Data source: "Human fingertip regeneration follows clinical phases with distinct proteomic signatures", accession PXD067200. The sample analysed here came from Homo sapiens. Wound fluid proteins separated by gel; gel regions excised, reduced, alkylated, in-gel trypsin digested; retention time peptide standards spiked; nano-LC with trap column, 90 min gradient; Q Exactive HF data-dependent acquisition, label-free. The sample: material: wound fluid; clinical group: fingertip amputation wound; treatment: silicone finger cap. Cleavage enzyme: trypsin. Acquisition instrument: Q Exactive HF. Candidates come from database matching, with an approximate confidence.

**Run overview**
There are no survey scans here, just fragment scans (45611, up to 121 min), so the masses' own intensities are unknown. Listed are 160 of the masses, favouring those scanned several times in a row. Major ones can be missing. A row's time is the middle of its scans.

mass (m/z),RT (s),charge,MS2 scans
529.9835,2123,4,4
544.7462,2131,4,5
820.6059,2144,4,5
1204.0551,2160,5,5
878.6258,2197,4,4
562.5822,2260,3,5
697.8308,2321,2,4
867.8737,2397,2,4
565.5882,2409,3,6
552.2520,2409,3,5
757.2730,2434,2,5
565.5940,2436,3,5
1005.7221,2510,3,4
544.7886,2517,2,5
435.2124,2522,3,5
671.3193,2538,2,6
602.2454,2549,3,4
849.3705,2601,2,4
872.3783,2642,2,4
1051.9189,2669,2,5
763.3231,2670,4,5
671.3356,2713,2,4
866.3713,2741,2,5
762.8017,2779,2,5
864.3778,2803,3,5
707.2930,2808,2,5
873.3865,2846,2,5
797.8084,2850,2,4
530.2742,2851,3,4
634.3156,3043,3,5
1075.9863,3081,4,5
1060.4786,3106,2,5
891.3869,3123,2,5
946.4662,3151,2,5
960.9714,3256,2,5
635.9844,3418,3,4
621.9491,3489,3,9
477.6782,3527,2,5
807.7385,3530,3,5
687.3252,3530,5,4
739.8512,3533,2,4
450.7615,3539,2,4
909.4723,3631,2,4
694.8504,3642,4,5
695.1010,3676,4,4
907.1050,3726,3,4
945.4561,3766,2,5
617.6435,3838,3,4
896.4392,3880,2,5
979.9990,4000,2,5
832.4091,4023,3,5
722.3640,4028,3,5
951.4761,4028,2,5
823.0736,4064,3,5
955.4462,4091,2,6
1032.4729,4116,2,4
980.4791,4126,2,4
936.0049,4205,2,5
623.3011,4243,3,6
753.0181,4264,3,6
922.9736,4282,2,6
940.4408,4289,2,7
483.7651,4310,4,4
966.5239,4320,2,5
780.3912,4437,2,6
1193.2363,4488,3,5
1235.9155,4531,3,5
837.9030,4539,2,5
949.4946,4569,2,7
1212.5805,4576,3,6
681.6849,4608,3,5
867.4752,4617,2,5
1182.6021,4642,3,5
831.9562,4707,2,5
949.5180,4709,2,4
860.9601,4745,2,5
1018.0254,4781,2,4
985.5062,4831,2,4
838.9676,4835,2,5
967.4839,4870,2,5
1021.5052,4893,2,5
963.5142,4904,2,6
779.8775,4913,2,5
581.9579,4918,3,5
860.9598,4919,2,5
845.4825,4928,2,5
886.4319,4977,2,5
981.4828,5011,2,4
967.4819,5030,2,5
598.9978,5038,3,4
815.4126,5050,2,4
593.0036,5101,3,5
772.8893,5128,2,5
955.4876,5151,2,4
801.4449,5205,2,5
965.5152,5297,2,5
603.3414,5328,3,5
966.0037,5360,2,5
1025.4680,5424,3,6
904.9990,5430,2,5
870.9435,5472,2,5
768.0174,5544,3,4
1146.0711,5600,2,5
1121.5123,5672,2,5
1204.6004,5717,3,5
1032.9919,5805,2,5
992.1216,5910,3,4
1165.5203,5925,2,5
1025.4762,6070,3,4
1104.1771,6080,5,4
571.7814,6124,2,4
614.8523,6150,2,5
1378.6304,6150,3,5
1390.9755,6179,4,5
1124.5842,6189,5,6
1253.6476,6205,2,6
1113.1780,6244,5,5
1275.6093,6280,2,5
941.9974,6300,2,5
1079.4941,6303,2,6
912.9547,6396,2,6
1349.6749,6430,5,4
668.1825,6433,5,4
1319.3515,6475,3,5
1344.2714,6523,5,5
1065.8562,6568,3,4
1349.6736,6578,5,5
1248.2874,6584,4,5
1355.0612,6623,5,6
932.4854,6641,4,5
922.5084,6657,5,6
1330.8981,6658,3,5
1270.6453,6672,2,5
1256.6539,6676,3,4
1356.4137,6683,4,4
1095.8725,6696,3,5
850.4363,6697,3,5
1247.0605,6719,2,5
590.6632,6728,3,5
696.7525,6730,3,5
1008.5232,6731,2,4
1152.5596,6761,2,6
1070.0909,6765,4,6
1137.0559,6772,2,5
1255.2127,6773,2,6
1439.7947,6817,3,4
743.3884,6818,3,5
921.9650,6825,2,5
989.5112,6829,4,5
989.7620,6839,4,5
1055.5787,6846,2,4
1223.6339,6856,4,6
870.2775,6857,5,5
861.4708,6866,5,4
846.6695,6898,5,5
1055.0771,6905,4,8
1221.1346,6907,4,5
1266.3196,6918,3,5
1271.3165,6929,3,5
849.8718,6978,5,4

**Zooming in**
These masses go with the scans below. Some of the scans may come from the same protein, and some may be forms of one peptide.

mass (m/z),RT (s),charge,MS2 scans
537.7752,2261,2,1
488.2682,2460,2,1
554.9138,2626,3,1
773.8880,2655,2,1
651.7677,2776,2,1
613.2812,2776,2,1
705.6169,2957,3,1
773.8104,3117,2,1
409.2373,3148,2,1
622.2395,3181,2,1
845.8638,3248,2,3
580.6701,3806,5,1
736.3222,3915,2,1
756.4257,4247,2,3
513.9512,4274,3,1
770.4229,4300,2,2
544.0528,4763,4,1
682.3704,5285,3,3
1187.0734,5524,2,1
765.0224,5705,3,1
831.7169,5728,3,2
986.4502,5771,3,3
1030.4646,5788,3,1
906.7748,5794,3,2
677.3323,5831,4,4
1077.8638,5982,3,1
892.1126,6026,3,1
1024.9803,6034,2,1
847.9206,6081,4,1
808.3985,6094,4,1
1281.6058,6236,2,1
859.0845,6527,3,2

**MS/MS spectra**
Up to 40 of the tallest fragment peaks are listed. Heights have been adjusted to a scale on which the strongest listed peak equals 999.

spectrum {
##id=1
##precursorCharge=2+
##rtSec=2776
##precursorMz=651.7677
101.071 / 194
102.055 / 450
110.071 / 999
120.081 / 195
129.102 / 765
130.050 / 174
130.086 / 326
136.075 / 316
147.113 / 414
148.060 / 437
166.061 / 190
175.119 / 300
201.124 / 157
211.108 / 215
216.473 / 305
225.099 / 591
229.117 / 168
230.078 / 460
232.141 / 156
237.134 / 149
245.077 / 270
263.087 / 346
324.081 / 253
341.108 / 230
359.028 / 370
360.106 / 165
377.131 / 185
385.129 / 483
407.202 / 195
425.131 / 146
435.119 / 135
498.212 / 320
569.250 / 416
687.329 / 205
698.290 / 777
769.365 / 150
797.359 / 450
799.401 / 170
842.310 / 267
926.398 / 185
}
Explained peaks: immonium E 102.055, immonium H 110.071, y1-H2O 130.050, y1 148.060, EV-CO internal 201.124, EV-H2O internal 211.108, b2 225.099, EV internal 229.117, ND internal 230.078, y2-H2O 245.077, y2 263.087, y3-NH3 360.106, y3 377.131, b3 385.129, b4 498.212, b5 569.250, b6 698.290, a7 769.365, b7 797.359, b8 926.398
Call: SHC[Carbamidomethyl]IAEVENDE
Conf.: confident

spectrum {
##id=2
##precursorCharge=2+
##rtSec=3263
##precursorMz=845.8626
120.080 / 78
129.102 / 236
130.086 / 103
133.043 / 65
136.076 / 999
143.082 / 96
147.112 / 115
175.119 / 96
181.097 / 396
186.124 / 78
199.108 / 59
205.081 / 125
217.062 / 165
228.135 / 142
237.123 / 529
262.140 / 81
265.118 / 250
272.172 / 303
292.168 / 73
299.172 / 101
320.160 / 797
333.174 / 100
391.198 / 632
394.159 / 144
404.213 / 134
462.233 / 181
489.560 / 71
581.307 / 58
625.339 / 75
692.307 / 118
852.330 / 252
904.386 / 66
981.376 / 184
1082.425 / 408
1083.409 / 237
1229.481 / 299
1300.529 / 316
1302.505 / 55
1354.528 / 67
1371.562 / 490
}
Explained peaks: immonium F 120.080, y1-H2O 129.102, y1-NH3 130.086, immonium C(cam) 133.043, immonium Y 136.076, AA internal 143.082, y1 147.112, K[Formyl]A internal 228.135, y2 262.140, a2 292.168, K[Formyl]AA internal 299.172, b2 320.160, y3 333.174, b3 391.198, y4 404.213, b4 462.233, y6 692.307, y7 852.330, y8 981.376, y9 1082.425, y10 1229.481, y11 1300.529, y12-NH3 1354.528, y12 1371.562
Call: YK[Formyl]AAFTEC[Carbamidomethyl]C[Carbamidomethyl]QAADK
Conf.: likely
Also possible: [Formyl]-YKAAFTEC[Carbamidomethyl]C[Carbamidomethyl]QAADK, unlikely
Positional isomers that this scan does not fully resolve.

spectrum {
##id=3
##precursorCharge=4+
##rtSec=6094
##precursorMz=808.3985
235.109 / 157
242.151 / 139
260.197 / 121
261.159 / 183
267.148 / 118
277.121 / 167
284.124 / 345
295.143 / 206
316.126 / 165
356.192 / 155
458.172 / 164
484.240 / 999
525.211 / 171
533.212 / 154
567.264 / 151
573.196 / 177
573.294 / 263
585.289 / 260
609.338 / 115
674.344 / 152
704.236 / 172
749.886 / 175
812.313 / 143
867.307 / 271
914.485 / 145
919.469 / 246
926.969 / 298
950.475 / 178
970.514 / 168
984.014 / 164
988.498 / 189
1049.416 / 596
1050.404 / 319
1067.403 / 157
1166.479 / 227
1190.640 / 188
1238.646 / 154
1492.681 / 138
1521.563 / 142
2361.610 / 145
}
Explained peaks: LNQ internal 356.192, PC[Carbamidomethyl]AE internal 458.172, PC[Carbamidomethyl]AED internal 573.196, y5 573.294, y6 674.344, b6 704.236, b7 867.307, y15^2+ 926.969, y8 988.498, b9-H2O 1049.416, b9 1067.403, b10 1166.479, y10 1238.646, b13 1492.681
Call: MPC[Carbamidomethyl]AEDYLSVVLNQLC[Carbamidomethyl]VLHEK[Carbamidomethyl]TPVSDR
Conf.: unlikely
Also possible: MPC[Carbamidomethyl]AEDYLSVVLNQLC[Carbamidomethyl]VLHE[Carbamidomethyl]KTPVSDR, unlikely
Positional isomers that this scan does not fully resolve.

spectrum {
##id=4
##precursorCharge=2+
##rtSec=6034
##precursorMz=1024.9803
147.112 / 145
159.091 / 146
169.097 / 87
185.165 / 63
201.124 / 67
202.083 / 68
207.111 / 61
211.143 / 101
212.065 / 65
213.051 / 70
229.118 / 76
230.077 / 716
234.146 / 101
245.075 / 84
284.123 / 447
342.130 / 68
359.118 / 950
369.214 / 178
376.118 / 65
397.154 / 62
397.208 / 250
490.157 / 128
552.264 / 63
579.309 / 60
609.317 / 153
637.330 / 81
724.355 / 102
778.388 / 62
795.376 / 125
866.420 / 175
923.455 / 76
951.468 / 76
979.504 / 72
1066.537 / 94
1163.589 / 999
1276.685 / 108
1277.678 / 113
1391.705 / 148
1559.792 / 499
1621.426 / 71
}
Explained peaks: y1 147.112, PA internal 169.097, SL internal 201.124, a2 202.083, LP internal 211.143, b2-H2O 212.065, b2-NH3 213.051, DL internal 229.118, b2 230.077, y2 234.146, DE internal 245.075, PAD internal 284.123, b3 359.118, PSLA internal 369.214, DEM internal 376.118, PADL internal 397.208, b4 490.157, y5 609.317, y6 724.355, y7 795.376, y8 866.420, y9 979.504, y10 1066.537, y11 1163.589, y12 1276.685, y12 iso1 1277.678, y13 1391.705, y15 1559.792
Call: NDEMPADLPSLAADFVESK
Conf.: confident

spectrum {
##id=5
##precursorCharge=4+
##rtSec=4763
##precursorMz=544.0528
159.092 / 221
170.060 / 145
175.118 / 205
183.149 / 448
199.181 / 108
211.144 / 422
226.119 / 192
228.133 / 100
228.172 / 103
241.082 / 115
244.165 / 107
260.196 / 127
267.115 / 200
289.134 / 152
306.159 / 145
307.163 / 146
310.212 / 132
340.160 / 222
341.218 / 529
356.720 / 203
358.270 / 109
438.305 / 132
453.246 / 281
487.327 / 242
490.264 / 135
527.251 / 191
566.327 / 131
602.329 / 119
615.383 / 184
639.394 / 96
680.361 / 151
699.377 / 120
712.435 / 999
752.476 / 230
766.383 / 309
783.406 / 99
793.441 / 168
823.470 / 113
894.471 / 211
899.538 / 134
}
Explained peaks: b2-NH3 211.144, b2 228.172, y4^2+ 244.165, y2 260.196, PLV internal 310.212, PQN internal 340.160, NLI internal 341.218, y6^2+ 356.720, KPLV internal 438.305, PQNL internal 453.246, y4 487.327, b4 490.264, PQNLI internal 566.327, y5 615.383, y6 712.435, b6 766.383, y7-H2O 823.470, b7 894.471
Call: KVFDEFKPLVEEPQNLIK
Conf.: probable

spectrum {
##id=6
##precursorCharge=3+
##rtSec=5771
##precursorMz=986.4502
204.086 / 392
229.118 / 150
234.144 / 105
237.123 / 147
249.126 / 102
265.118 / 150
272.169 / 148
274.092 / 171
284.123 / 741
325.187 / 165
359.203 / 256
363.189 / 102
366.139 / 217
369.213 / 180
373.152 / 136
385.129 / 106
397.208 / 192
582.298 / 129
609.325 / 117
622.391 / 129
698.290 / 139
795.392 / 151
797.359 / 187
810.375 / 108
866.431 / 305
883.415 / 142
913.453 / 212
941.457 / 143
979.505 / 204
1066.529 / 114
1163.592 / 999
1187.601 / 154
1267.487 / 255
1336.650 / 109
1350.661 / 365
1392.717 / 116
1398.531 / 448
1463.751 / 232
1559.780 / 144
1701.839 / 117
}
Explained peaks: EV internal 229.118, y2 234.144, PAD internal 284.123, y3 363.189, PSLA internal 369.213, b3 385.129, PADL internal 397.208, y11^2+ 582.298, y5 609.325, b6 698.290, y7 795.392, b7 797.359, y8 866.431, y9 979.505, y10 1066.529, y11 1163.592, b11 1267.487, b12 1398.531, y15 1559.780
Call: SHC[Carbamidomethyl]IAEVEN[Ammonia-loss]DEMPADLPSLAADFVESK
Conf.: unlikely

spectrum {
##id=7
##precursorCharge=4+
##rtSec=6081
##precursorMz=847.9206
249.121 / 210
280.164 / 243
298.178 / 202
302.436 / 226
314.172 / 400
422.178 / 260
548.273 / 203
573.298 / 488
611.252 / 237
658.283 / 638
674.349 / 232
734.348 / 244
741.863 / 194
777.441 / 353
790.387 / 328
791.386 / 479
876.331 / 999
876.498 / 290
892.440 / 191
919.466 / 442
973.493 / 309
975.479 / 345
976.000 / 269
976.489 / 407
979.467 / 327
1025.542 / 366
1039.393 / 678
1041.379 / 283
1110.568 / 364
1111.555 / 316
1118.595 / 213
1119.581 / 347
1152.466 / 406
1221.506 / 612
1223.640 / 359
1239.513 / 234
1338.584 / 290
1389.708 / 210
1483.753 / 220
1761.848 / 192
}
Explained peaks: TPV-H2O internal 280.164, TPV internal 298.178, y5 573.298, b10-H2O^2+ 611.252, y6 674.349, y13-NH3^2+ 790.387, b7 876.331, y16^2+ 976.489, b8 1039.393, y19-NH3^2+ 1110.568, y9 1111.555, b9 1152.466, b10-H2O 1221.506, b10 1239.513, b11 1338.584, y12 1483.753
Call: RM[Oxidation]PC[Carbamidomethyl]AEDYLSVVLNQLC[Carbamidomethyl]VLHEK[Carbamyl]TPVSDR
Conf.: unlikely

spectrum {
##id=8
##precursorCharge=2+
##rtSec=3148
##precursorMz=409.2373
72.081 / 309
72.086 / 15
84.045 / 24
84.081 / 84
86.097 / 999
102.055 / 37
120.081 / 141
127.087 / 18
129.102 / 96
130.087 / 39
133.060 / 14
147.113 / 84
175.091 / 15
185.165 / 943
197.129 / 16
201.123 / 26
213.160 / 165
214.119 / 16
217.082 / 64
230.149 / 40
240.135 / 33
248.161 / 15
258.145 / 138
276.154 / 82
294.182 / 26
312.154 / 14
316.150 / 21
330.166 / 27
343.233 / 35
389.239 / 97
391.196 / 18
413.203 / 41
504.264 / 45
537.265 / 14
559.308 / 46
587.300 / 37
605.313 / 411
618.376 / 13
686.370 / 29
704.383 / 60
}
Explained peaks: immonium V 72.081, immonium K-NH3 84.081, immonium L/I 86.097, y1-H2O 129.102, y1-NH3 130.087, y1 147.113, a2 185.165, VT internal 201.123, b2 213.160, TD internal 217.082, y2-H2O 258.145, y2 276.154, TDL-H2O internal 312.154, VTD internal 316.150, TDL internal 330.166, y3 389.239, y4 504.264, y5-H2O 587.300, y5 605.313, y6-H2O 686.370, y6 704.383
Call: LVTDLT[Formyl]K
Conf.: probable

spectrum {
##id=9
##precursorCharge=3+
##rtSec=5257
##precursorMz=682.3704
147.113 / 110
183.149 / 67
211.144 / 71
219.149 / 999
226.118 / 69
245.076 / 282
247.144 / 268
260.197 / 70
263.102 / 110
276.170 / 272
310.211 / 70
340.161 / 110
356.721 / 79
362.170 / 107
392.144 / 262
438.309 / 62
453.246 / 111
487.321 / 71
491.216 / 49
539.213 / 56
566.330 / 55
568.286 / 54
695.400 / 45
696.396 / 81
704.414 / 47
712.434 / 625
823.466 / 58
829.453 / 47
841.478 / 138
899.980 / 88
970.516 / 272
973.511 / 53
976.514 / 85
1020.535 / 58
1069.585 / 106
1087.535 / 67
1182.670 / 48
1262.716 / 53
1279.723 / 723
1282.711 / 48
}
Against scan 5, this peptide measures about 128.09 Da lighter. The peaks in common include that scan's y2, y4, y6 and y6^2+. Moved by the same mass: scan 5's b4 to 362.170 (b3 here).
Explained peaks: y1 147.113, PL-CO internal 183.149, PL internal 211.144, a2 219.149, PQ internal 226.118, DE internal 245.076, b2 247.144, y2 260.197, FD internal 263.102, FK internal 276.170, PLV internal 310.211, PQN internal 340.161, y6^2+ 356.721, b3 362.170, FDE internal 392.144, KPLV internal 438.309, PQNL internal 453.246, y4 487.321, b4 491.216, FDEF internal 539.213, PQNLI internal 566.330, y6-NH3 695.400, y12^2+ 704.414, y6 712.434, y7-H2O 823.466, y7 841.478, y15^2+ 899.980, y8 970.516, y16^2+ 973.511, b8 976.514, y9 1069.585, y10 1182.670, y11 1279.723
Call: VFDEFKPLVEEPQNLIK
Conf.: confident

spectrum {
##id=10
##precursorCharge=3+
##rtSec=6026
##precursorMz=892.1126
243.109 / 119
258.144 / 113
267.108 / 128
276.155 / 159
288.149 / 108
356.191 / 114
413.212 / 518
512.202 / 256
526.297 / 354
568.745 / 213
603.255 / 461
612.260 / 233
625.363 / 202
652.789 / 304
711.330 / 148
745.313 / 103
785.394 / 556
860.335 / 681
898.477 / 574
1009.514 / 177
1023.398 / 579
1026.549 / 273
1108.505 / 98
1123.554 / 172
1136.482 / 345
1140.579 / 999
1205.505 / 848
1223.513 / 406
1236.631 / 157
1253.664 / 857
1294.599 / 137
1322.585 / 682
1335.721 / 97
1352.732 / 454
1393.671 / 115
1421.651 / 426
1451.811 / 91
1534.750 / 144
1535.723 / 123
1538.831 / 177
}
Explained peaks: NQ internal 243.109, y2-H2O 258.144, HE internal 267.108, y2 276.155, b2 288.149, LNQ internal 356.191, y3 413.212, b8^2+ 512.202, y4 526.297, b9^2+ 568.745, b10-H2O^2+ 603.255, b10^2+ 612.260, y5 625.363, b11-H2O^2+ 652.789, b12^2+ 711.330, b6 745.313, y6 785.394, b7 860.335, y7 898.477, y8-NH3 1009.514, b8 1023.398, y9-NH3 1123.554, b9 1136.482, y9 1140.579, b10-H2O 1205.505, b10 1223.513, y10-NH3 1236.631, y10 1253.664, b11 1322.585, y11 1352.732, b12 1421.651, y12 1451.811, y13 1538.831
Call: RMPC[Carbamidomethyl]AEDYLSVVLNQLC[Carbamidomethyl]VLHEK
Conf.: confident

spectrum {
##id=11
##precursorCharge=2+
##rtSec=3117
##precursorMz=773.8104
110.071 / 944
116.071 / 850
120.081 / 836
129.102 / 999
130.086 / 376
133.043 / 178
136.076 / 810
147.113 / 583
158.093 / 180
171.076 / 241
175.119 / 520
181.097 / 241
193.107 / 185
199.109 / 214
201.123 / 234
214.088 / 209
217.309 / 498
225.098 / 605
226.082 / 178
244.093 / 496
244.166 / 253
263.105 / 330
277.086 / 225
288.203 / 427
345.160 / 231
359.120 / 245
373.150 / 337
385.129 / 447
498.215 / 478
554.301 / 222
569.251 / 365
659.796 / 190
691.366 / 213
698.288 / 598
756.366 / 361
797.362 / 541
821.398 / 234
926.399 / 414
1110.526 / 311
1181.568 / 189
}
Compared with scan 1, this peptide measures about 244.09 Da heavier. Recurring here: scan 1's b2, b3, b4, b5, b6, b7 and b8.
Explained peaks: immonium H 110.071, y1 116.071, immonium C(cam) 133.043, y2-CH4SO 199.109, b2 225.098, y2 263.105, C[Carbamidomethyl]IA internal 345.160, END internal 359.120, b3 385.129, b4 498.215, b5 569.251, b6 698.288, b7 797.362, b8 926.399
Call: SHC[Carbamidomethyl]IAEVENDEM[Oxidation]P
Conf.: confident

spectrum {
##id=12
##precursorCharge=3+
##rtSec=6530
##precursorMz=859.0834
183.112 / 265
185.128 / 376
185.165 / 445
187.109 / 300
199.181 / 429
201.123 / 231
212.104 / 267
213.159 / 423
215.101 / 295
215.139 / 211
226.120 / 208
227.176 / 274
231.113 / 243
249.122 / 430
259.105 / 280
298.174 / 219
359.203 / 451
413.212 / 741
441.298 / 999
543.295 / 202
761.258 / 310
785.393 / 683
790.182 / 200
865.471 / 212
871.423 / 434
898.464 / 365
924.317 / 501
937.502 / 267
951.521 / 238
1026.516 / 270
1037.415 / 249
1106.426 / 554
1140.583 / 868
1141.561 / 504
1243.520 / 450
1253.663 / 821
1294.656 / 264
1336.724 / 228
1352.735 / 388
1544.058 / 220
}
Explained peaks: y3 413.212, b6 761.258, y6 785.393, b7 924.317, b8 1037.415, b9-H2O 1106.426, y9 1140.583, y10 1253.663, y11 1352.735
Call: [Carbamidomethyl]-MPC[Carbamidomethyl]AEDYLSVVLNQLC[Carbamidomethyl]VLHEK
Conf.: unlikely
Also possible: MPC[Carbamidomethyl]AED[Carbamidomethyl]YLSVVLNQLC[Carbamidomethyl]VLHEK, unlikely; MPC[Carbamidomethyl]AE[Carbamidomethyl]DYLSVVLNQLC[Carbamidomethyl]VLHEK, unlikely; M[Carbamidomethyl]PC[Carbamidomethyl]AEDYLSVVLNQLC[Carbamidomethyl]VLHEK, unlikely
Positional isomers that this scan does not fully resolve.

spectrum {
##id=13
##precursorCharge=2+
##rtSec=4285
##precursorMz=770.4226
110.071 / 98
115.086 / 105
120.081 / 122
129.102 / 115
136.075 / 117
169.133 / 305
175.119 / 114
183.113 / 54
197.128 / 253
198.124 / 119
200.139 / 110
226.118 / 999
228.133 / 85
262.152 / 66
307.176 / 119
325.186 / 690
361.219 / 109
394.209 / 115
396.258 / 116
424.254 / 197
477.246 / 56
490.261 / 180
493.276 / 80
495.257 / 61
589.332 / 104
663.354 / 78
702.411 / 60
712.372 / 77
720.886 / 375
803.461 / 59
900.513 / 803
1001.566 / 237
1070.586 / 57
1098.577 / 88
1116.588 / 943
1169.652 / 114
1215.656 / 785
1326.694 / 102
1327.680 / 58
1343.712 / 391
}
Explained peaks: a2 169.133, y1 175.119, b2 197.128, PQ-CO internal 198.124, QV-CO internal 200.139, PQ internal 226.118, QV internal 228.133, y2 262.152, b3-H2O 307.176, b3 325.186, y3 361.219, a4 396.258, b4 424.254, y4 490.261, y5 589.332, y12-H2O^2+ 663.354, y6 702.411, y13-NH3^2+ 712.372, y13^2+ 720.886, y7 803.461, y8 900.513, y9 1001.566, y10-H2O 1098.577, y10 1116.588, y11 1215.656, y12-NH3 1326.694, y12 1343.712
Call: VPQVS[Formyl]TPTLVEVSR
Conf.: probable

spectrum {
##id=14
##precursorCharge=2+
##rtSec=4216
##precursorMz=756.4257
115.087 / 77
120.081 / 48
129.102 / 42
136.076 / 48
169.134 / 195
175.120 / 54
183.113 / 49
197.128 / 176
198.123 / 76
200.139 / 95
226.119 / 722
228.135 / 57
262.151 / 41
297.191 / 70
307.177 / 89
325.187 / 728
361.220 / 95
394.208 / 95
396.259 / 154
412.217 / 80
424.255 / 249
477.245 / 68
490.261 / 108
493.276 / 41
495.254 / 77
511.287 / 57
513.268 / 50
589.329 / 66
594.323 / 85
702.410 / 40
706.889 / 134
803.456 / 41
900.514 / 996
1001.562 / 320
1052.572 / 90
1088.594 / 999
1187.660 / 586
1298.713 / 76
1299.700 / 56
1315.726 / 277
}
Against scan 13, this peptide measures about 27.99 Da lighter. Recurring here: that scan's y2, y3, y4, y5, y6, y7, y8 and y9. Moved by the same mass, divided by the ion's charge: that scan's y10 to 1088.594, y11 to 1187.660, y12 to 1315.726, y13^2+ to 706.889.
Explained peaks: a2 169.134, y1 175.120, b2 197.128, PQ-CO internal 198.123, QV-CO internal 200.139, PQ internal 226.119, QV internal 228.135, y2 262.151, a3 297.191, b3-H2O 307.177, b3 325.187, y3 361.220, a4 396.259, PQVS internal 412.217, b4 424.255, y4 490.261, b5-H2O 493.276, b5 511.287, PQVST internal 513.268, y5 589.329, y6 702.410, y13^2+ 706.889, y7 803.456, y8 900.514, y9 1001.562, y10 1088.594, y11 1187.660, y12 1315.726
Call: VPQVSTPTLVEVSR
Conf.: confident

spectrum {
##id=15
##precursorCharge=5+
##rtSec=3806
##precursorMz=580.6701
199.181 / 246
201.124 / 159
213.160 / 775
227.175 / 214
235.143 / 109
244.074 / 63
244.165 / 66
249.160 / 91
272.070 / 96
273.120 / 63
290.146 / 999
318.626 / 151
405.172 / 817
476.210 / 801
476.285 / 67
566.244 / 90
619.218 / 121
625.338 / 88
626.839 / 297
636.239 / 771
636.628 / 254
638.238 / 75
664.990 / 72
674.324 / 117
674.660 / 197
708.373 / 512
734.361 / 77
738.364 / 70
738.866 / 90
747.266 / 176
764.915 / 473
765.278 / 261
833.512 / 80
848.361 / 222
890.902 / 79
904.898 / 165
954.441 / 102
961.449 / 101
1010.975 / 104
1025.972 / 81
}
Explained peaks: VT internal 201.124, a2 227.175, y2-NH3 273.120, y2 290.146, y5^2+ 318.626, y3 405.172, y4 476.210, y5-NH3 619.218, y5 636.239, y6-H2O 747.266, y6 765.278
Call: [Acetyl]-LVTDLTKVHTEC[Carbamidomethyl]C[Carbamidomethyl]HGDLLEC[Carbamidomethyl]ADDR
Conf.: unlikely
Also possible: LVTDLTK[Acetyl]VHTEC[Carbamidomethyl]C[Carbamidomethyl]HGDLLEC[Carbamidomethyl]ADDR, unlikely
Positional isomers that this scan does not fully resolve.

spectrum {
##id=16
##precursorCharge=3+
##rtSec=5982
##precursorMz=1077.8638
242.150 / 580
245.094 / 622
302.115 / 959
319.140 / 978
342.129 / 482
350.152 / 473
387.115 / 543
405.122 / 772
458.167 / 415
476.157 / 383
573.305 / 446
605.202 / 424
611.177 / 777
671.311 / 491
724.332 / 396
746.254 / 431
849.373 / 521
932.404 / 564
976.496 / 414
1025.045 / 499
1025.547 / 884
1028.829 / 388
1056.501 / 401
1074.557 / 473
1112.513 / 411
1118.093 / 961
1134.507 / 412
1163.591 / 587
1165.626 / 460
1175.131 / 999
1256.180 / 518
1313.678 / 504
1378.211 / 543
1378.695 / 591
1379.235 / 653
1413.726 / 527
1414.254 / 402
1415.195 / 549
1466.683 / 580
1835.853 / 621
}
Explained peaks: b2 245.094, b3-H2O 387.115, b3 405.122, PC[Carbamidomethyl]AE internal 458.167, b4 476.157, y5 573.305, b5 605.202, y17^2+ 1025.547, y20^2+ 1175.131, b23^2+ 1378.695, y24^2+ 1414.254
Call: M[Oxidation]PC[Carbamidomethyl]AEDYLSVVLNQLC[Carbamidomethyl]VLHEK[Trimethyl]TPVSDR
Conf.: unlikely

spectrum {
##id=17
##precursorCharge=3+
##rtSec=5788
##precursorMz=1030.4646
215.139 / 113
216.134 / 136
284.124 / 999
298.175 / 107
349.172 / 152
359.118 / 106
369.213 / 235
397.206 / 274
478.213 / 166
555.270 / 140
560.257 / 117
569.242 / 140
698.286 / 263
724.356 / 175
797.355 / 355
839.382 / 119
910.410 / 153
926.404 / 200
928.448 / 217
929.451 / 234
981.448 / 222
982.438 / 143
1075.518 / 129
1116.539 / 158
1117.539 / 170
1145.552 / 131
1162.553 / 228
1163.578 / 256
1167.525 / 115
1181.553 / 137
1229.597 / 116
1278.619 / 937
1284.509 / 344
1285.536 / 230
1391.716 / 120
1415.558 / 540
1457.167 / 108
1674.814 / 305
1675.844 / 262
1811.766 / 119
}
Against scan 1, the neutral mass is about 1786.85 Da heavier. Shared peaks include scan 1's b5, b6, b7 and b8.
Explained peaks: SK internal 216.134, PAD internal 284.124, LPS internal 298.175, y3 349.172, END internal 359.118, PSLA internal 369.213, PADL internal 397.206, y4 478.213, y5-NH3 560.257, b5 569.242, b6 698.286, y6 724.356, b7 797.355, y7 839.382, y8 910.410, b8 926.404, y9 981.448, y11-H2O 1163.578, y11 1181.553, y12 1278.619, b11 1284.509, y13 1391.716, b12 1415.558, y16 1674.814, b16 1811.766
Call: SHC[Carbamidomethyl]IAEVENDEMPADLPSLAADFVESKD
Conf.: confident

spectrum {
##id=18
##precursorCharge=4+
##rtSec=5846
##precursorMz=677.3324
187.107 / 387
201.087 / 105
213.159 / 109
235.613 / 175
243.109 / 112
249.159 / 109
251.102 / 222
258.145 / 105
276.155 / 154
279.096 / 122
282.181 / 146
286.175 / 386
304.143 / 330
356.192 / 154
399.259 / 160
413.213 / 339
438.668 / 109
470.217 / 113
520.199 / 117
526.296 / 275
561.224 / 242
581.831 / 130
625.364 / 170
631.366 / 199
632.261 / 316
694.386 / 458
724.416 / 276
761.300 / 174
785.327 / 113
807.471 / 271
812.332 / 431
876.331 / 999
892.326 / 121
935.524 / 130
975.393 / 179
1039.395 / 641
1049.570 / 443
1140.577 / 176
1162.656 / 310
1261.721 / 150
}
Explained peaks: none
Call: not identified

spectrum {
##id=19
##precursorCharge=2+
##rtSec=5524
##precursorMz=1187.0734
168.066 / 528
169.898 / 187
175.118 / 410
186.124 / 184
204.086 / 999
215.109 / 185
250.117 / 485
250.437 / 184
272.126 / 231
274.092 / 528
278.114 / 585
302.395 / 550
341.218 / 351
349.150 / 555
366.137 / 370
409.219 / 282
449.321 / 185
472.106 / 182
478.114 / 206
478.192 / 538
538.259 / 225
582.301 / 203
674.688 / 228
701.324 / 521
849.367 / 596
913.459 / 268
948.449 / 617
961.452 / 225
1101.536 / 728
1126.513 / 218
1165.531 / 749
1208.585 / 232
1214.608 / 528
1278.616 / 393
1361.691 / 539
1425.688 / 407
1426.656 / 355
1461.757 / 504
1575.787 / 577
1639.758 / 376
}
Explained peaks: y1 175.118, a2 250.117, AEA internal 272.126, b2 278.114, b3 349.150, y3 409.219, b4 478.192, y4 538.259, y5 701.324, b7 849.367, b8 948.449, y9-CH4SO 1101.536, y9 1165.531, b10 1208.585, y10 1278.616, y11-CH4SO 1361.691, y11 1425.688, y13-CH4SO 1575.787, y13 1639.758
Call: NYAEAK[Carbamidomethyl]DVFLGM[Oxidation]FLYEYAR
Conf.: unlikely

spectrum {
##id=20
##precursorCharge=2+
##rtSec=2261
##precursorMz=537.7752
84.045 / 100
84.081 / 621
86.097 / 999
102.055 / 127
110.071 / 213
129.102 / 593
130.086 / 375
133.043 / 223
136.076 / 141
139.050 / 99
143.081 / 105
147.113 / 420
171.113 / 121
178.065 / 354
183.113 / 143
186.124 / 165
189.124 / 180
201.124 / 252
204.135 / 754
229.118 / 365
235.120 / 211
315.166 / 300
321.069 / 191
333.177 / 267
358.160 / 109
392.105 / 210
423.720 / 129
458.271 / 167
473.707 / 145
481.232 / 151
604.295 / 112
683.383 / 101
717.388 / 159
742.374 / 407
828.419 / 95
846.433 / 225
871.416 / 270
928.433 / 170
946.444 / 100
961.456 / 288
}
Explained peaks: immonium E-H2O 84.045, immonium K-NH3 84.081, immonium L/I 86.097, immonium E 102.055, y1-H2O 129.102, y1-NH3 130.086, y1 147.113, y2-H2O 186.124, a2 201.124, y2 204.135, b2 229.118, y3-H2O 315.166, y3 333.177, b3 358.160, y7^2+ 423.720, y8^2+ 481.232, y6 717.388, b6 742.374, y7-H2O 828.419, y7 846.433, b7 871.416, b8 928.433, y8 961.456
Call: LDELRDEGK
Conf.: confident

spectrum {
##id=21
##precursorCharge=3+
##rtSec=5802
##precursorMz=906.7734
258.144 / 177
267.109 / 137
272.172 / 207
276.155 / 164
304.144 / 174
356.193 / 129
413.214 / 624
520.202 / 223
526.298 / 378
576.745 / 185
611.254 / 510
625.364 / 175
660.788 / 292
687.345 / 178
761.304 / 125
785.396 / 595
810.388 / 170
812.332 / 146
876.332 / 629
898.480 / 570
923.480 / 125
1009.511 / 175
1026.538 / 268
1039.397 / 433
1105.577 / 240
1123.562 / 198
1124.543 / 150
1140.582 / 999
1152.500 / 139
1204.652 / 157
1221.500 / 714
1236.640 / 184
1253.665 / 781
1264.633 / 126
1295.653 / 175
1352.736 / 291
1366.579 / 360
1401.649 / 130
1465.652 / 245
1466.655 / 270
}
Against scan 10, the neutral mass is about 43.98 Da heavier. Recurring here: scan 10's y3, y4, y5, y6, y7, y9, y10 and y11. Moved by the same mass: that scan's b11 to 1366.579, b12 to 1465.652.
Explained peaks: y2-H2O 258.144, HE internal 267.109, y2 276.155, b2 304.144, LNQ internal 356.193, y3 413.214, b8^2+ 520.202, y4 526.298, b9^2+ 576.745, y5 625.364, b6 761.304, y6 785.396, b7-CH4SO 812.332, b7 876.332, y7 898.480, y8-NH3 1009.511, y8 1026.538, b8 1039.397, y9-NH3 1123.562, y9 1140.582, y10-NH3 1236.640, y10 1253.665, y11 1352.736, b11 1366.579, b12-CH4SO 1401.649, b12 1465.652, b12 iso1 1466.655
Call: RM[Oxidation]PC[Carbamidomethyl]AEDYLS[Formyl]VVLNQLC[Carbamidomethyl]VLHEK
Conf.: likely

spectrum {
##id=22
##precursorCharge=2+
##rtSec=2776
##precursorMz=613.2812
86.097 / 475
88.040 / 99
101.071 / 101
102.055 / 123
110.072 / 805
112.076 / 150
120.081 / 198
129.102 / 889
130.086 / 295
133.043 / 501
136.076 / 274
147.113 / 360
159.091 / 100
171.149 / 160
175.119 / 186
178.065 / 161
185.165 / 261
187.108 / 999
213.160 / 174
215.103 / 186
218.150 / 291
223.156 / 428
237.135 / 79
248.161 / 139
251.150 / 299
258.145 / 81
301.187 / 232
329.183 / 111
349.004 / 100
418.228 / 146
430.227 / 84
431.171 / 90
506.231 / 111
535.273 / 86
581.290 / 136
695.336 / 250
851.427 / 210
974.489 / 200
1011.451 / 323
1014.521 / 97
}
Explained peaks: a1 88.040, immonium E 102.055, y1-H2O 129.102, y1-NH3 130.086, immonium C(cam) 133.043, immonium Y 136.076, y1 147.113, a2 187.108, b2 215.103, y2 218.150, y3-H2O 329.183, y4 418.228, C[Carbamidomethyl]K[Formyl]N internal 431.171, y8^2+ 506.231, y5 581.290, y6 695.336, y7 851.427, y8 1011.451
Call: DVC[Carbamidomethyl]K[Formyl]NYAEAK
Conf.: probable

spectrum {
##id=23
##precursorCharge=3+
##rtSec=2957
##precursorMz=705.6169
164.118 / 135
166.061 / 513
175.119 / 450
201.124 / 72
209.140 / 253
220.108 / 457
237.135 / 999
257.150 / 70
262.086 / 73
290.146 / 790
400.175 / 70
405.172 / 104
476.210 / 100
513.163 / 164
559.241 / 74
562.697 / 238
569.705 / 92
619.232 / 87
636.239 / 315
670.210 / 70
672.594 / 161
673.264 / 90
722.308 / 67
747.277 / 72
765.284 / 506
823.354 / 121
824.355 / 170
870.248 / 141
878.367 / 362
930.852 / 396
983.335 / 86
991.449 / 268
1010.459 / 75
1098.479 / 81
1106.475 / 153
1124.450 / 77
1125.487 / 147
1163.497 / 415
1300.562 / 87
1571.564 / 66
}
Explained peaks: y1 175.119, a2 209.140, b2 237.135, y2 290.146, y3 405.172, y4 476.210, b9^2+ 562.697, b10^2+ 619.232, y5 636.239, y16^3+ 672.594, y6-H2O 747.277, y6 765.284, y7 878.367, y15-H2O^2+ 930.852, y8 991.449, y9 1106.475, y10 1163.497, y11 1300.562
Call: VHT[Formyl]EC[Carbamidomethyl]C[Carbamidomethyl]HGDLLEC[Carbamidomethyl]ADDR
Conf.: probable

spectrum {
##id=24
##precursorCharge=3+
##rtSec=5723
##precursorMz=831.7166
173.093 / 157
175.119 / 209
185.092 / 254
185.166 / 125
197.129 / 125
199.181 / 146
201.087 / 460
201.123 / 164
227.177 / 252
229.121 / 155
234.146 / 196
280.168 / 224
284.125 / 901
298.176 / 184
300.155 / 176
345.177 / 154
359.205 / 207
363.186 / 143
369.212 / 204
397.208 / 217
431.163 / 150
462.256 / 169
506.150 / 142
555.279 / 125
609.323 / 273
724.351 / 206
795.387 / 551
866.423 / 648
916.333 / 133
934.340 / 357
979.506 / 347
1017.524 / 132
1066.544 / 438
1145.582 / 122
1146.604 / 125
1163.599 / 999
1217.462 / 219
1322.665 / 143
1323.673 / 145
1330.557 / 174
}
Compared with scan 4, the neutral mass is about 444.18 Da heavier. The peaks in common include scan 4's y2, y5, y6, y7, y8, y9, y10 and y11. Moved by the same mass: scan 4's b4 to 934.340 (b8 here).
Explained peaks: a2 173.093, PS internal 185.092, b2 201.087, SL internal 201.123, y2 234.146, LPS-H2O internal 280.168, PAD internal 284.125, LPS internal 298.176, b3 300.155, y3-H2O 345.177, y3 363.186, PSLA internal 369.212, PADL internal 397.208, y4 462.256, PSLAAD internal 555.279, y5 609.323, y6 724.351, y7 795.387, y8 866.423, b8-H2O 916.333, b8 934.340, y9 979.506, y10 1066.544, y11-H2O 1145.582, y11 1163.599, b11 1217.462, b12 1330.557
Call: AEVENDEM[Oxidation]PADLPSLAADFVESK
Conf.: confident

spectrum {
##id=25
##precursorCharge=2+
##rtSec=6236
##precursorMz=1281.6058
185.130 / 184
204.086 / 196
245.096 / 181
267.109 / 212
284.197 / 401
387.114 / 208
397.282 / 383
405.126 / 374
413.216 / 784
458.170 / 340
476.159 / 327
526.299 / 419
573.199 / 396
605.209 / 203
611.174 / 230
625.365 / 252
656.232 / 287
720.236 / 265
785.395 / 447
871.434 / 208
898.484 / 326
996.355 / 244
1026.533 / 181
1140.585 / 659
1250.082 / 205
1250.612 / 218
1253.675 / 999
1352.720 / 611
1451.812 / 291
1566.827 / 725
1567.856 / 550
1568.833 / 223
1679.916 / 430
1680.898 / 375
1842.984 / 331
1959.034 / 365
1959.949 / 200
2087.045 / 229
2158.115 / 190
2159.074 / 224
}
Relative to scan 10, the neutral mass is about 112.12 Da lighter. The peaks in common include that scan's y4, y5, y6, y7, y9, y10, y11 and y12.
Explained peaks: b2 245.096, HE internal 267.109, b3-H2O 387.114, b3 405.126, y3 413.216, PC[Carbamidomethyl]AE internal 458.170, b4 476.159, y4 526.299, PC[Carbamidomethyl]AED internal 573.199, b5 605.209, y5 625.365, b6-CH4SO 656.232, b6 720.236, y6 785.395, y7 898.484, y8 1026.533, y9 1140.585, y10 1253.675, y11 1352.720, y12 1451.812, y13 1566.827, y14 1679.916, y15 1842.984, y17 2087.045, y18 2158.115
Call: M[Oxidation]PC[Carbamidomethyl]AEDYLS[Formyl]VVLNQLC[Carbamidomethyl]VLHEK
Conf.: likely
Also possible: MP[Oxidation]C[Carbamidomethyl]AEDYLS[Formyl]VVLNQLC[Carbamidomethyl]VLHEK, unlikely
Positional isomers that this scan does not fully resolve.

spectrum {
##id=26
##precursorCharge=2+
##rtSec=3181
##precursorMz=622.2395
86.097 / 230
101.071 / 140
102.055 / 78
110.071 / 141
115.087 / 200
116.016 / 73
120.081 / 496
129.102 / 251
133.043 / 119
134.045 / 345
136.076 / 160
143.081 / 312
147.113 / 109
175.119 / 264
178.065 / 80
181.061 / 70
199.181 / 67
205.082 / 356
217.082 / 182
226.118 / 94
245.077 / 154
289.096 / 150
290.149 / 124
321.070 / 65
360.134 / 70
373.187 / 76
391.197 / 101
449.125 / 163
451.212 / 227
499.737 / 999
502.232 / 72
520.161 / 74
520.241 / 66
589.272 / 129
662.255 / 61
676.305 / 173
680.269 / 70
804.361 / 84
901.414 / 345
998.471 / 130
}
Explained peaks: immonium Q 101.071, immonium E 102.055, a2 115.087, immonium F 120.081, immonium C(cam) 133.043, y1 134.045, b2 143.081, y2 205.082, b3 290.149, C[Carbamidomethyl]QA internal 360.134, b4-H2O 373.187, b4 391.197, C[Carbamidomethyl]C[Carbamidomethyl]Q internal 449.125, b5-H2O 502.232, C[Carbamidomethyl]C[Carbamidomethyl]QA internal 520.161, b5 520.241, b6-H2O 662.255, b6 680.269
Call: AAFTEC[Carbamidomethyl]C[Carbamidomethyl]QAAD
Conf.: confident

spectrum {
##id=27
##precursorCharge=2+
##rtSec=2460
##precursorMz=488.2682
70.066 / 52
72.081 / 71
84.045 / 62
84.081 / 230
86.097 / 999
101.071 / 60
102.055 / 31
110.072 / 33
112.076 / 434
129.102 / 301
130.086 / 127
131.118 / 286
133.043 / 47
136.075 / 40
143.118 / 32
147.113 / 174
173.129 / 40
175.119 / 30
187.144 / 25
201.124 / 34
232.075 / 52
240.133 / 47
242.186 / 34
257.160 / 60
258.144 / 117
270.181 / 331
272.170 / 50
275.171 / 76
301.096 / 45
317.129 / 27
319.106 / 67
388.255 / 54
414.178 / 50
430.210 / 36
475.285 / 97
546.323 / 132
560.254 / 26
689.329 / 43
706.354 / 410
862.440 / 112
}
Explained peaks: immonium Q-NH3 84.045, immonium K-NH3 84.081, immonium L/I 86.097, immonium Q 101.071, y1-H2O 129.102, y1-NH3 130.086, immonium C(cam) 133.043, y1 147.113, SL-CO internal 173.129, SL internal 201.124, C[Carbamidomethyl]A internal 232.075, a2 242.186, y2-H2O 257.160, y2-NH3 258.144, b2 270.181, y2 275.171, C[Carbamidomethyl]AS-H2O internal 301.096, K[Formyl]C[Carbamidomethyl] internal 317.129, C[Carbamidomethyl]AS internal 319.106, y3 388.255, b3 430.210, y4 475.285, y5 546.323, y6-NH3 689.329, y6 706.354, y7 862.440
Call: LK[Formyl]C[Carbamidomethyl]ASLQK
Conf.: probable

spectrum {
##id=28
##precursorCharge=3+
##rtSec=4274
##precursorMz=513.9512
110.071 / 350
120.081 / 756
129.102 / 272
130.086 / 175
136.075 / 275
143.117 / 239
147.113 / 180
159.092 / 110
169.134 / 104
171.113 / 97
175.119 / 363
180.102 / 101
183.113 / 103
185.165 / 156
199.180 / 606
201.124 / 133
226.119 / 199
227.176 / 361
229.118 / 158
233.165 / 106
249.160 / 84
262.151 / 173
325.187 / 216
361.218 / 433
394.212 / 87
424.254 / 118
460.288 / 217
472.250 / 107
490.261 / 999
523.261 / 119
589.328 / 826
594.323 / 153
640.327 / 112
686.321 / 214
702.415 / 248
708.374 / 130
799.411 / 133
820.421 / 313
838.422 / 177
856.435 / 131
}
Explained peaks: a2 169.134, y1 175.119, VE-CO internal 201.124, PQ internal 226.119, VE internal 229.118, y2 262.151, b3 325.187, y3 361.218, b4 424.254, y4-H2O 472.250, y4 490.261, y5 589.328, b6-H2O 594.323, y6 702.415, b8-H2O 820.421, b8 838.422
Call: VPQVSTPT[Formyl]LVEVSR
Conf.: unlikely
Also possible: VPQVS[Formyl]TPTLVEVSR, unlikely; VPQVST[Formyl]PTLVEVSR, unlikely
Positional isomers that this scan does not fully resolve.

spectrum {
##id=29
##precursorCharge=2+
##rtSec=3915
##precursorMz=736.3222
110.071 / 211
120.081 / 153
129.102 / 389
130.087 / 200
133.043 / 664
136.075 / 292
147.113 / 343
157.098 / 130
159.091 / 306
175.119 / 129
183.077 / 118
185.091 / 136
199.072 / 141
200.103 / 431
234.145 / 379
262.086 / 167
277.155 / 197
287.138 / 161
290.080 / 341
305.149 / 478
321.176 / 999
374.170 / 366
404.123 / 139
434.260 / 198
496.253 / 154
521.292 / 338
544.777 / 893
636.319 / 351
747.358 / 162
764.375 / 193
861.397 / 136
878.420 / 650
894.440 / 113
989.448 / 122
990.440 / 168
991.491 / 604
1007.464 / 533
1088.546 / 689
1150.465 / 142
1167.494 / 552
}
Explained peaks: y1-H2O 129.102, y1-NH3 130.087, immonium C(cam) 133.043, immonium Y 136.075, y1 147.113, y2 234.145, C[Carbamidomethyl]E-CO internal 262.086, a2 277.155, b2-H2O 287.138, C[Carbamidomethyl]E internal 290.080, b2 305.149, y3 321.176, C[Carbamidomethyl]EN internal 404.123, y4 434.260, y5 521.292, y6 636.319, y7-NH3 747.358, y7 764.375, y8-NH3 861.397, y8 878.420, y9-H2O 989.448, y9-NH3 990.440, y9 1007.464, y10-NH3 1150.465, y10 1167.494
Call: [Formyl]-YIC[Carbamidomethyl]ENQDSISSK
Conf.: likely

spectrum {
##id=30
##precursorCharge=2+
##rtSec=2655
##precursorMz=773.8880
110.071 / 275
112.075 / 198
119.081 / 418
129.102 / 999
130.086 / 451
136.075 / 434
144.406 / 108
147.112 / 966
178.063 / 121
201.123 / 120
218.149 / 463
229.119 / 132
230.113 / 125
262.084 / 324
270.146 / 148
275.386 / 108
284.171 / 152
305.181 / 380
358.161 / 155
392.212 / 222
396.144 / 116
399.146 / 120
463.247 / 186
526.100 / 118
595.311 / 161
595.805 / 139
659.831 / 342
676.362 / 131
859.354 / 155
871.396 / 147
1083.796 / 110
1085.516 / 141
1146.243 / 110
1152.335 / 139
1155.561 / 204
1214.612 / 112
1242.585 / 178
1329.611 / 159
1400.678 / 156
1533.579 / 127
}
Against scan 20, the neutral mass is about 472.23 Da heavier. The peaks in common include scan 20's b2, b3 and y1. Shifted by that mass, divided by the ion's charge: scan 20's b8 to 1400.678 (b13 here), y2 to 676.362 (y7 here), y7^2+ to 659.831 (y12^2+ here).
Explained peaks: y1-H2O 129.102, y1-NH3 130.086, y1 147.112, a2 201.123, y2 218.149, b2 229.119, y3 305.181, b3 358.161, y4 392.212, y5 463.247, y11^2+ 595.311, y12^2+ 659.831, y7 676.362, b10 1155.561, b11 1242.585, b12 1329.611, b13 1400.678
Call: LDELRDEGK[Formyl]ASSAK
Conf.: probable

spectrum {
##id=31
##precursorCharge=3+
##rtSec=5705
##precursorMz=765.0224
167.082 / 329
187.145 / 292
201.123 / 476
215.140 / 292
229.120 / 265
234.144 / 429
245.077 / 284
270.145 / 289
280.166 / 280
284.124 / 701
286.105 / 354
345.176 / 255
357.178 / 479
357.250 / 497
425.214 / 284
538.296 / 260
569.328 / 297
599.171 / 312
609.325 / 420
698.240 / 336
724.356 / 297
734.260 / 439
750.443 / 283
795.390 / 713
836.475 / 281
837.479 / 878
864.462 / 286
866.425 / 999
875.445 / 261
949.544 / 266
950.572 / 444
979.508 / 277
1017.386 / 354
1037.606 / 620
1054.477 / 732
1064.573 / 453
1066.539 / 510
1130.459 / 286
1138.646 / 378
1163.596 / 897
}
Against scan 24, the neutral mass is about 200.08 Da lighter. Shared peaks include that scan's y2, y5, y6, y7, y8, y9, y10 and y11. Moved by the same mass: that scan's b8 to 734.260 (b6 here), b11 to 1017.386 (b9 here), b12 to 1130.459 (b10 here).
Explained peaks: a2 201.123, b2 229.120, y2 234.144, PAD internal 284.124, y3-H2O 345.176, y5 609.325, y6 724.356, b6 734.260, y7 795.390, y8 866.425, y9 979.508, b9 1017.386, y10 1066.539, b10 1130.459, y11 1163.596
Call: VENDEM[Oxidation]PADLPSLAADFVESK
Conf.: confident

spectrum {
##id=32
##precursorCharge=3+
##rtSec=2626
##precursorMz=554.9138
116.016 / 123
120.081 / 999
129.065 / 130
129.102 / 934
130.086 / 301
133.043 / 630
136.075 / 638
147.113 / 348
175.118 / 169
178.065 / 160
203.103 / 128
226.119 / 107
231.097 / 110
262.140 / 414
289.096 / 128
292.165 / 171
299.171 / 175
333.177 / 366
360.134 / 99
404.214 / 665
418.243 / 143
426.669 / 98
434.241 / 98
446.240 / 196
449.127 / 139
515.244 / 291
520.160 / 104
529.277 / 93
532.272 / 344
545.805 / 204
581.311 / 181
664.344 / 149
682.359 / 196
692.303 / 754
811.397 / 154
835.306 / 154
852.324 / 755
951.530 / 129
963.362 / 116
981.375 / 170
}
Explained peaks: immonium F 120.081, y1-H2O 129.102, y1-NH3 130.086, immonium C(cam) 133.043, immonium Y 136.075, y1 147.113, TE-CO internal 203.103, TE internal 231.097, y2 262.140, C[Carbamidomethyl]Q internal 289.096, b2 292.165, y3 333.177, C[Carbamidomethyl]QA internal 360.134, y4 404.214, KAAF internal 418.243, y7^2+ 426.669, b4 434.241, C[Carbamidomethyl]C[Carbamidomethyl]Q internal 449.127, y5-NH3 515.244, C[Carbamidomethyl]C[Carbamidomethyl]QA internal 520.160, y5 532.272, b5 581.311, b6-H2O 664.344, b6 682.359, y6 692.303, b7 811.397, y7-NH3 835.306, y8-H2O 963.362, y8 981.375
Call: YKAAFTEC[Carbamidomethyl]C[Carbamidomethyl]QAADK
Conf.: confident

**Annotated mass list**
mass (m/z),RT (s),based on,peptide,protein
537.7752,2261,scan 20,LDELRDEGK,ALB
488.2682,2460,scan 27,LK[Formyl]C[Carbamidomethyl]ASLQK,ALB
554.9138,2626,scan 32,YKAAFTEC[Carbamidomethyl]C[Carbamidomethyl]QAADK,ALB
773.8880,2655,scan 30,LDELRDEGK[Formyl]ASSAK,ALB
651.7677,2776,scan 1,SHC[Carbamidomethyl]IAEVENDE,ALB
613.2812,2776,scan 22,DVC[Carbamidomethyl]K[Formyl]NYAEAK,ALB
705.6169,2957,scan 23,VHT[Formyl]EC[Carbamidomethyl]C[Carbamidomethyl]HGDLLEC[Carbamidomethyl]ADDR,ALB
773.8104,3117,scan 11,SHC[Carbamidomethyl]IAEVENDEM[Oxidation]P,ALB
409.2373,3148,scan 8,LVTDLT[Formyl]K,ALB
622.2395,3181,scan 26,AAFTEC[Carbamidomethyl]C[Carbamidomethyl]QAAD,ALB
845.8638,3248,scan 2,YK[Formyl]AAFTEC[Carbamidomethyl]C[Carbamidomethyl]QAADK (site uncertain),ALB
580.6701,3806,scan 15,[Acetyl]-LVTDLTKVHTEC[Carbamidomethyl]C[Carbamidomethyl]HGDLLEC[Carbamidomethyl]ADDR (only a guess),"ALB, if the peptide is right"
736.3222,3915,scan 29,[Formyl]-YIC[Carbamidomethyl]ENQDSISSK (uncertain),"ALB, if the peptide is right"
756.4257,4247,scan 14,VPQVSTPTLVEVSR,ALB
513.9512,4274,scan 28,VPQVSTPT[Formyl]LVEVSR (site uncertain),ALB
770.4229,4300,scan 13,VPQVS[Formyl]TPTLVEVSR,ALB
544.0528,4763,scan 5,KVFDEFKPLVEEPQNLIK,ALB
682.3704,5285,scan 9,VFDEFKPLVEEPQNLIK,ALB
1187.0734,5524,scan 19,NYAEAK[Carbamidomethyl]DVFLGM[Oxidation]FLYEYAR (only a guess),"ALB, if the peptide is right"
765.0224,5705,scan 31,VENDEM[Oxidation]PADLPSLAADFVESK,ALB
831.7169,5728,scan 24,AEVENDEM[Oxidation]PADLPSLAADFVESK,ALB
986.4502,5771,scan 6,SHC[Carbamidomethyl]IAEVEN[Ammonia-loss]DEMPADLPSLAADFVESK (only a guess),"ALB, if the peptide is right"
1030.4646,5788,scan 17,SHC[Carbamidomethyl]IAEVENDEMPADLPSLAADFVESKD,ALB
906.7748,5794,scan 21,RM[Oxidation]PC[Carbamidomethyl]AEDYLS[Formyl]VVLNQLC[Carbamidomethyl]VLHEK (uncertain),"ALB, if the peptide is right"
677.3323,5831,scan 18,unknown,-
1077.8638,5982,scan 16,M[Oxidation]PC[Carbamidomethyl]AEDYLSVVLNQLC[Carbamidomethyl]VLHEK[Trimethyl]TPVSDR (only a guess),"ALB, if the peptide is right"
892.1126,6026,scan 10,RMPC[Carbamidomethyl]AEDYLSVVLNQLC[Carbamidomethyl]VLHEK,ALB
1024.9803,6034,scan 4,NDEMPADLPSLAADFVESK,ALB
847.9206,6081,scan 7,RM[Oxidation]PC[Carbamidomethyl]AEDYLSVVLNQLC[Carbamidomethyl]VLHEK[Carbamyl]TPVSDR (only a guess),"ALB, if the peptide is right"
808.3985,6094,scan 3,MPC[Carbamidomethyl]AEDYLSVVLNQLC[Carbamidomethyl]VLHEK[Carbamidomethyl]TPVSDR (only a guess),"ALB, if the peptide is right"
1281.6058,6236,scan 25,M[Oxidation]PC[Carbamidomethyl]AEDYLS[Formyl]VVLNQLC[Carbamidomethyl]VLHEK (site uncertain),ALB
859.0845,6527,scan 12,[Carbamidomethyl]-MPC[Carbamidomethyl]AEDYLSVVLNQLC[Carbamidomethyl]VLHEK (only a guess),"ALB, if the peptide is right"

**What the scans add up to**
- Scans 1, 2, 4, 5, 8, 9, 10, 11, 13, 14, 17, 20, 22, 23, 24, 25, 26, 27, 28, 30, 31 and 32: 19 peptides of Albumin (ALB, P02768). These scans cover residues 185-198, 206-219, 222-229, 258-281, 311-347, 396-413, 439-452 and 469-490 of its 609 residues. Scans 3, 6, 7, 12, 15, 16, 19, 21 and 29 may belong here too.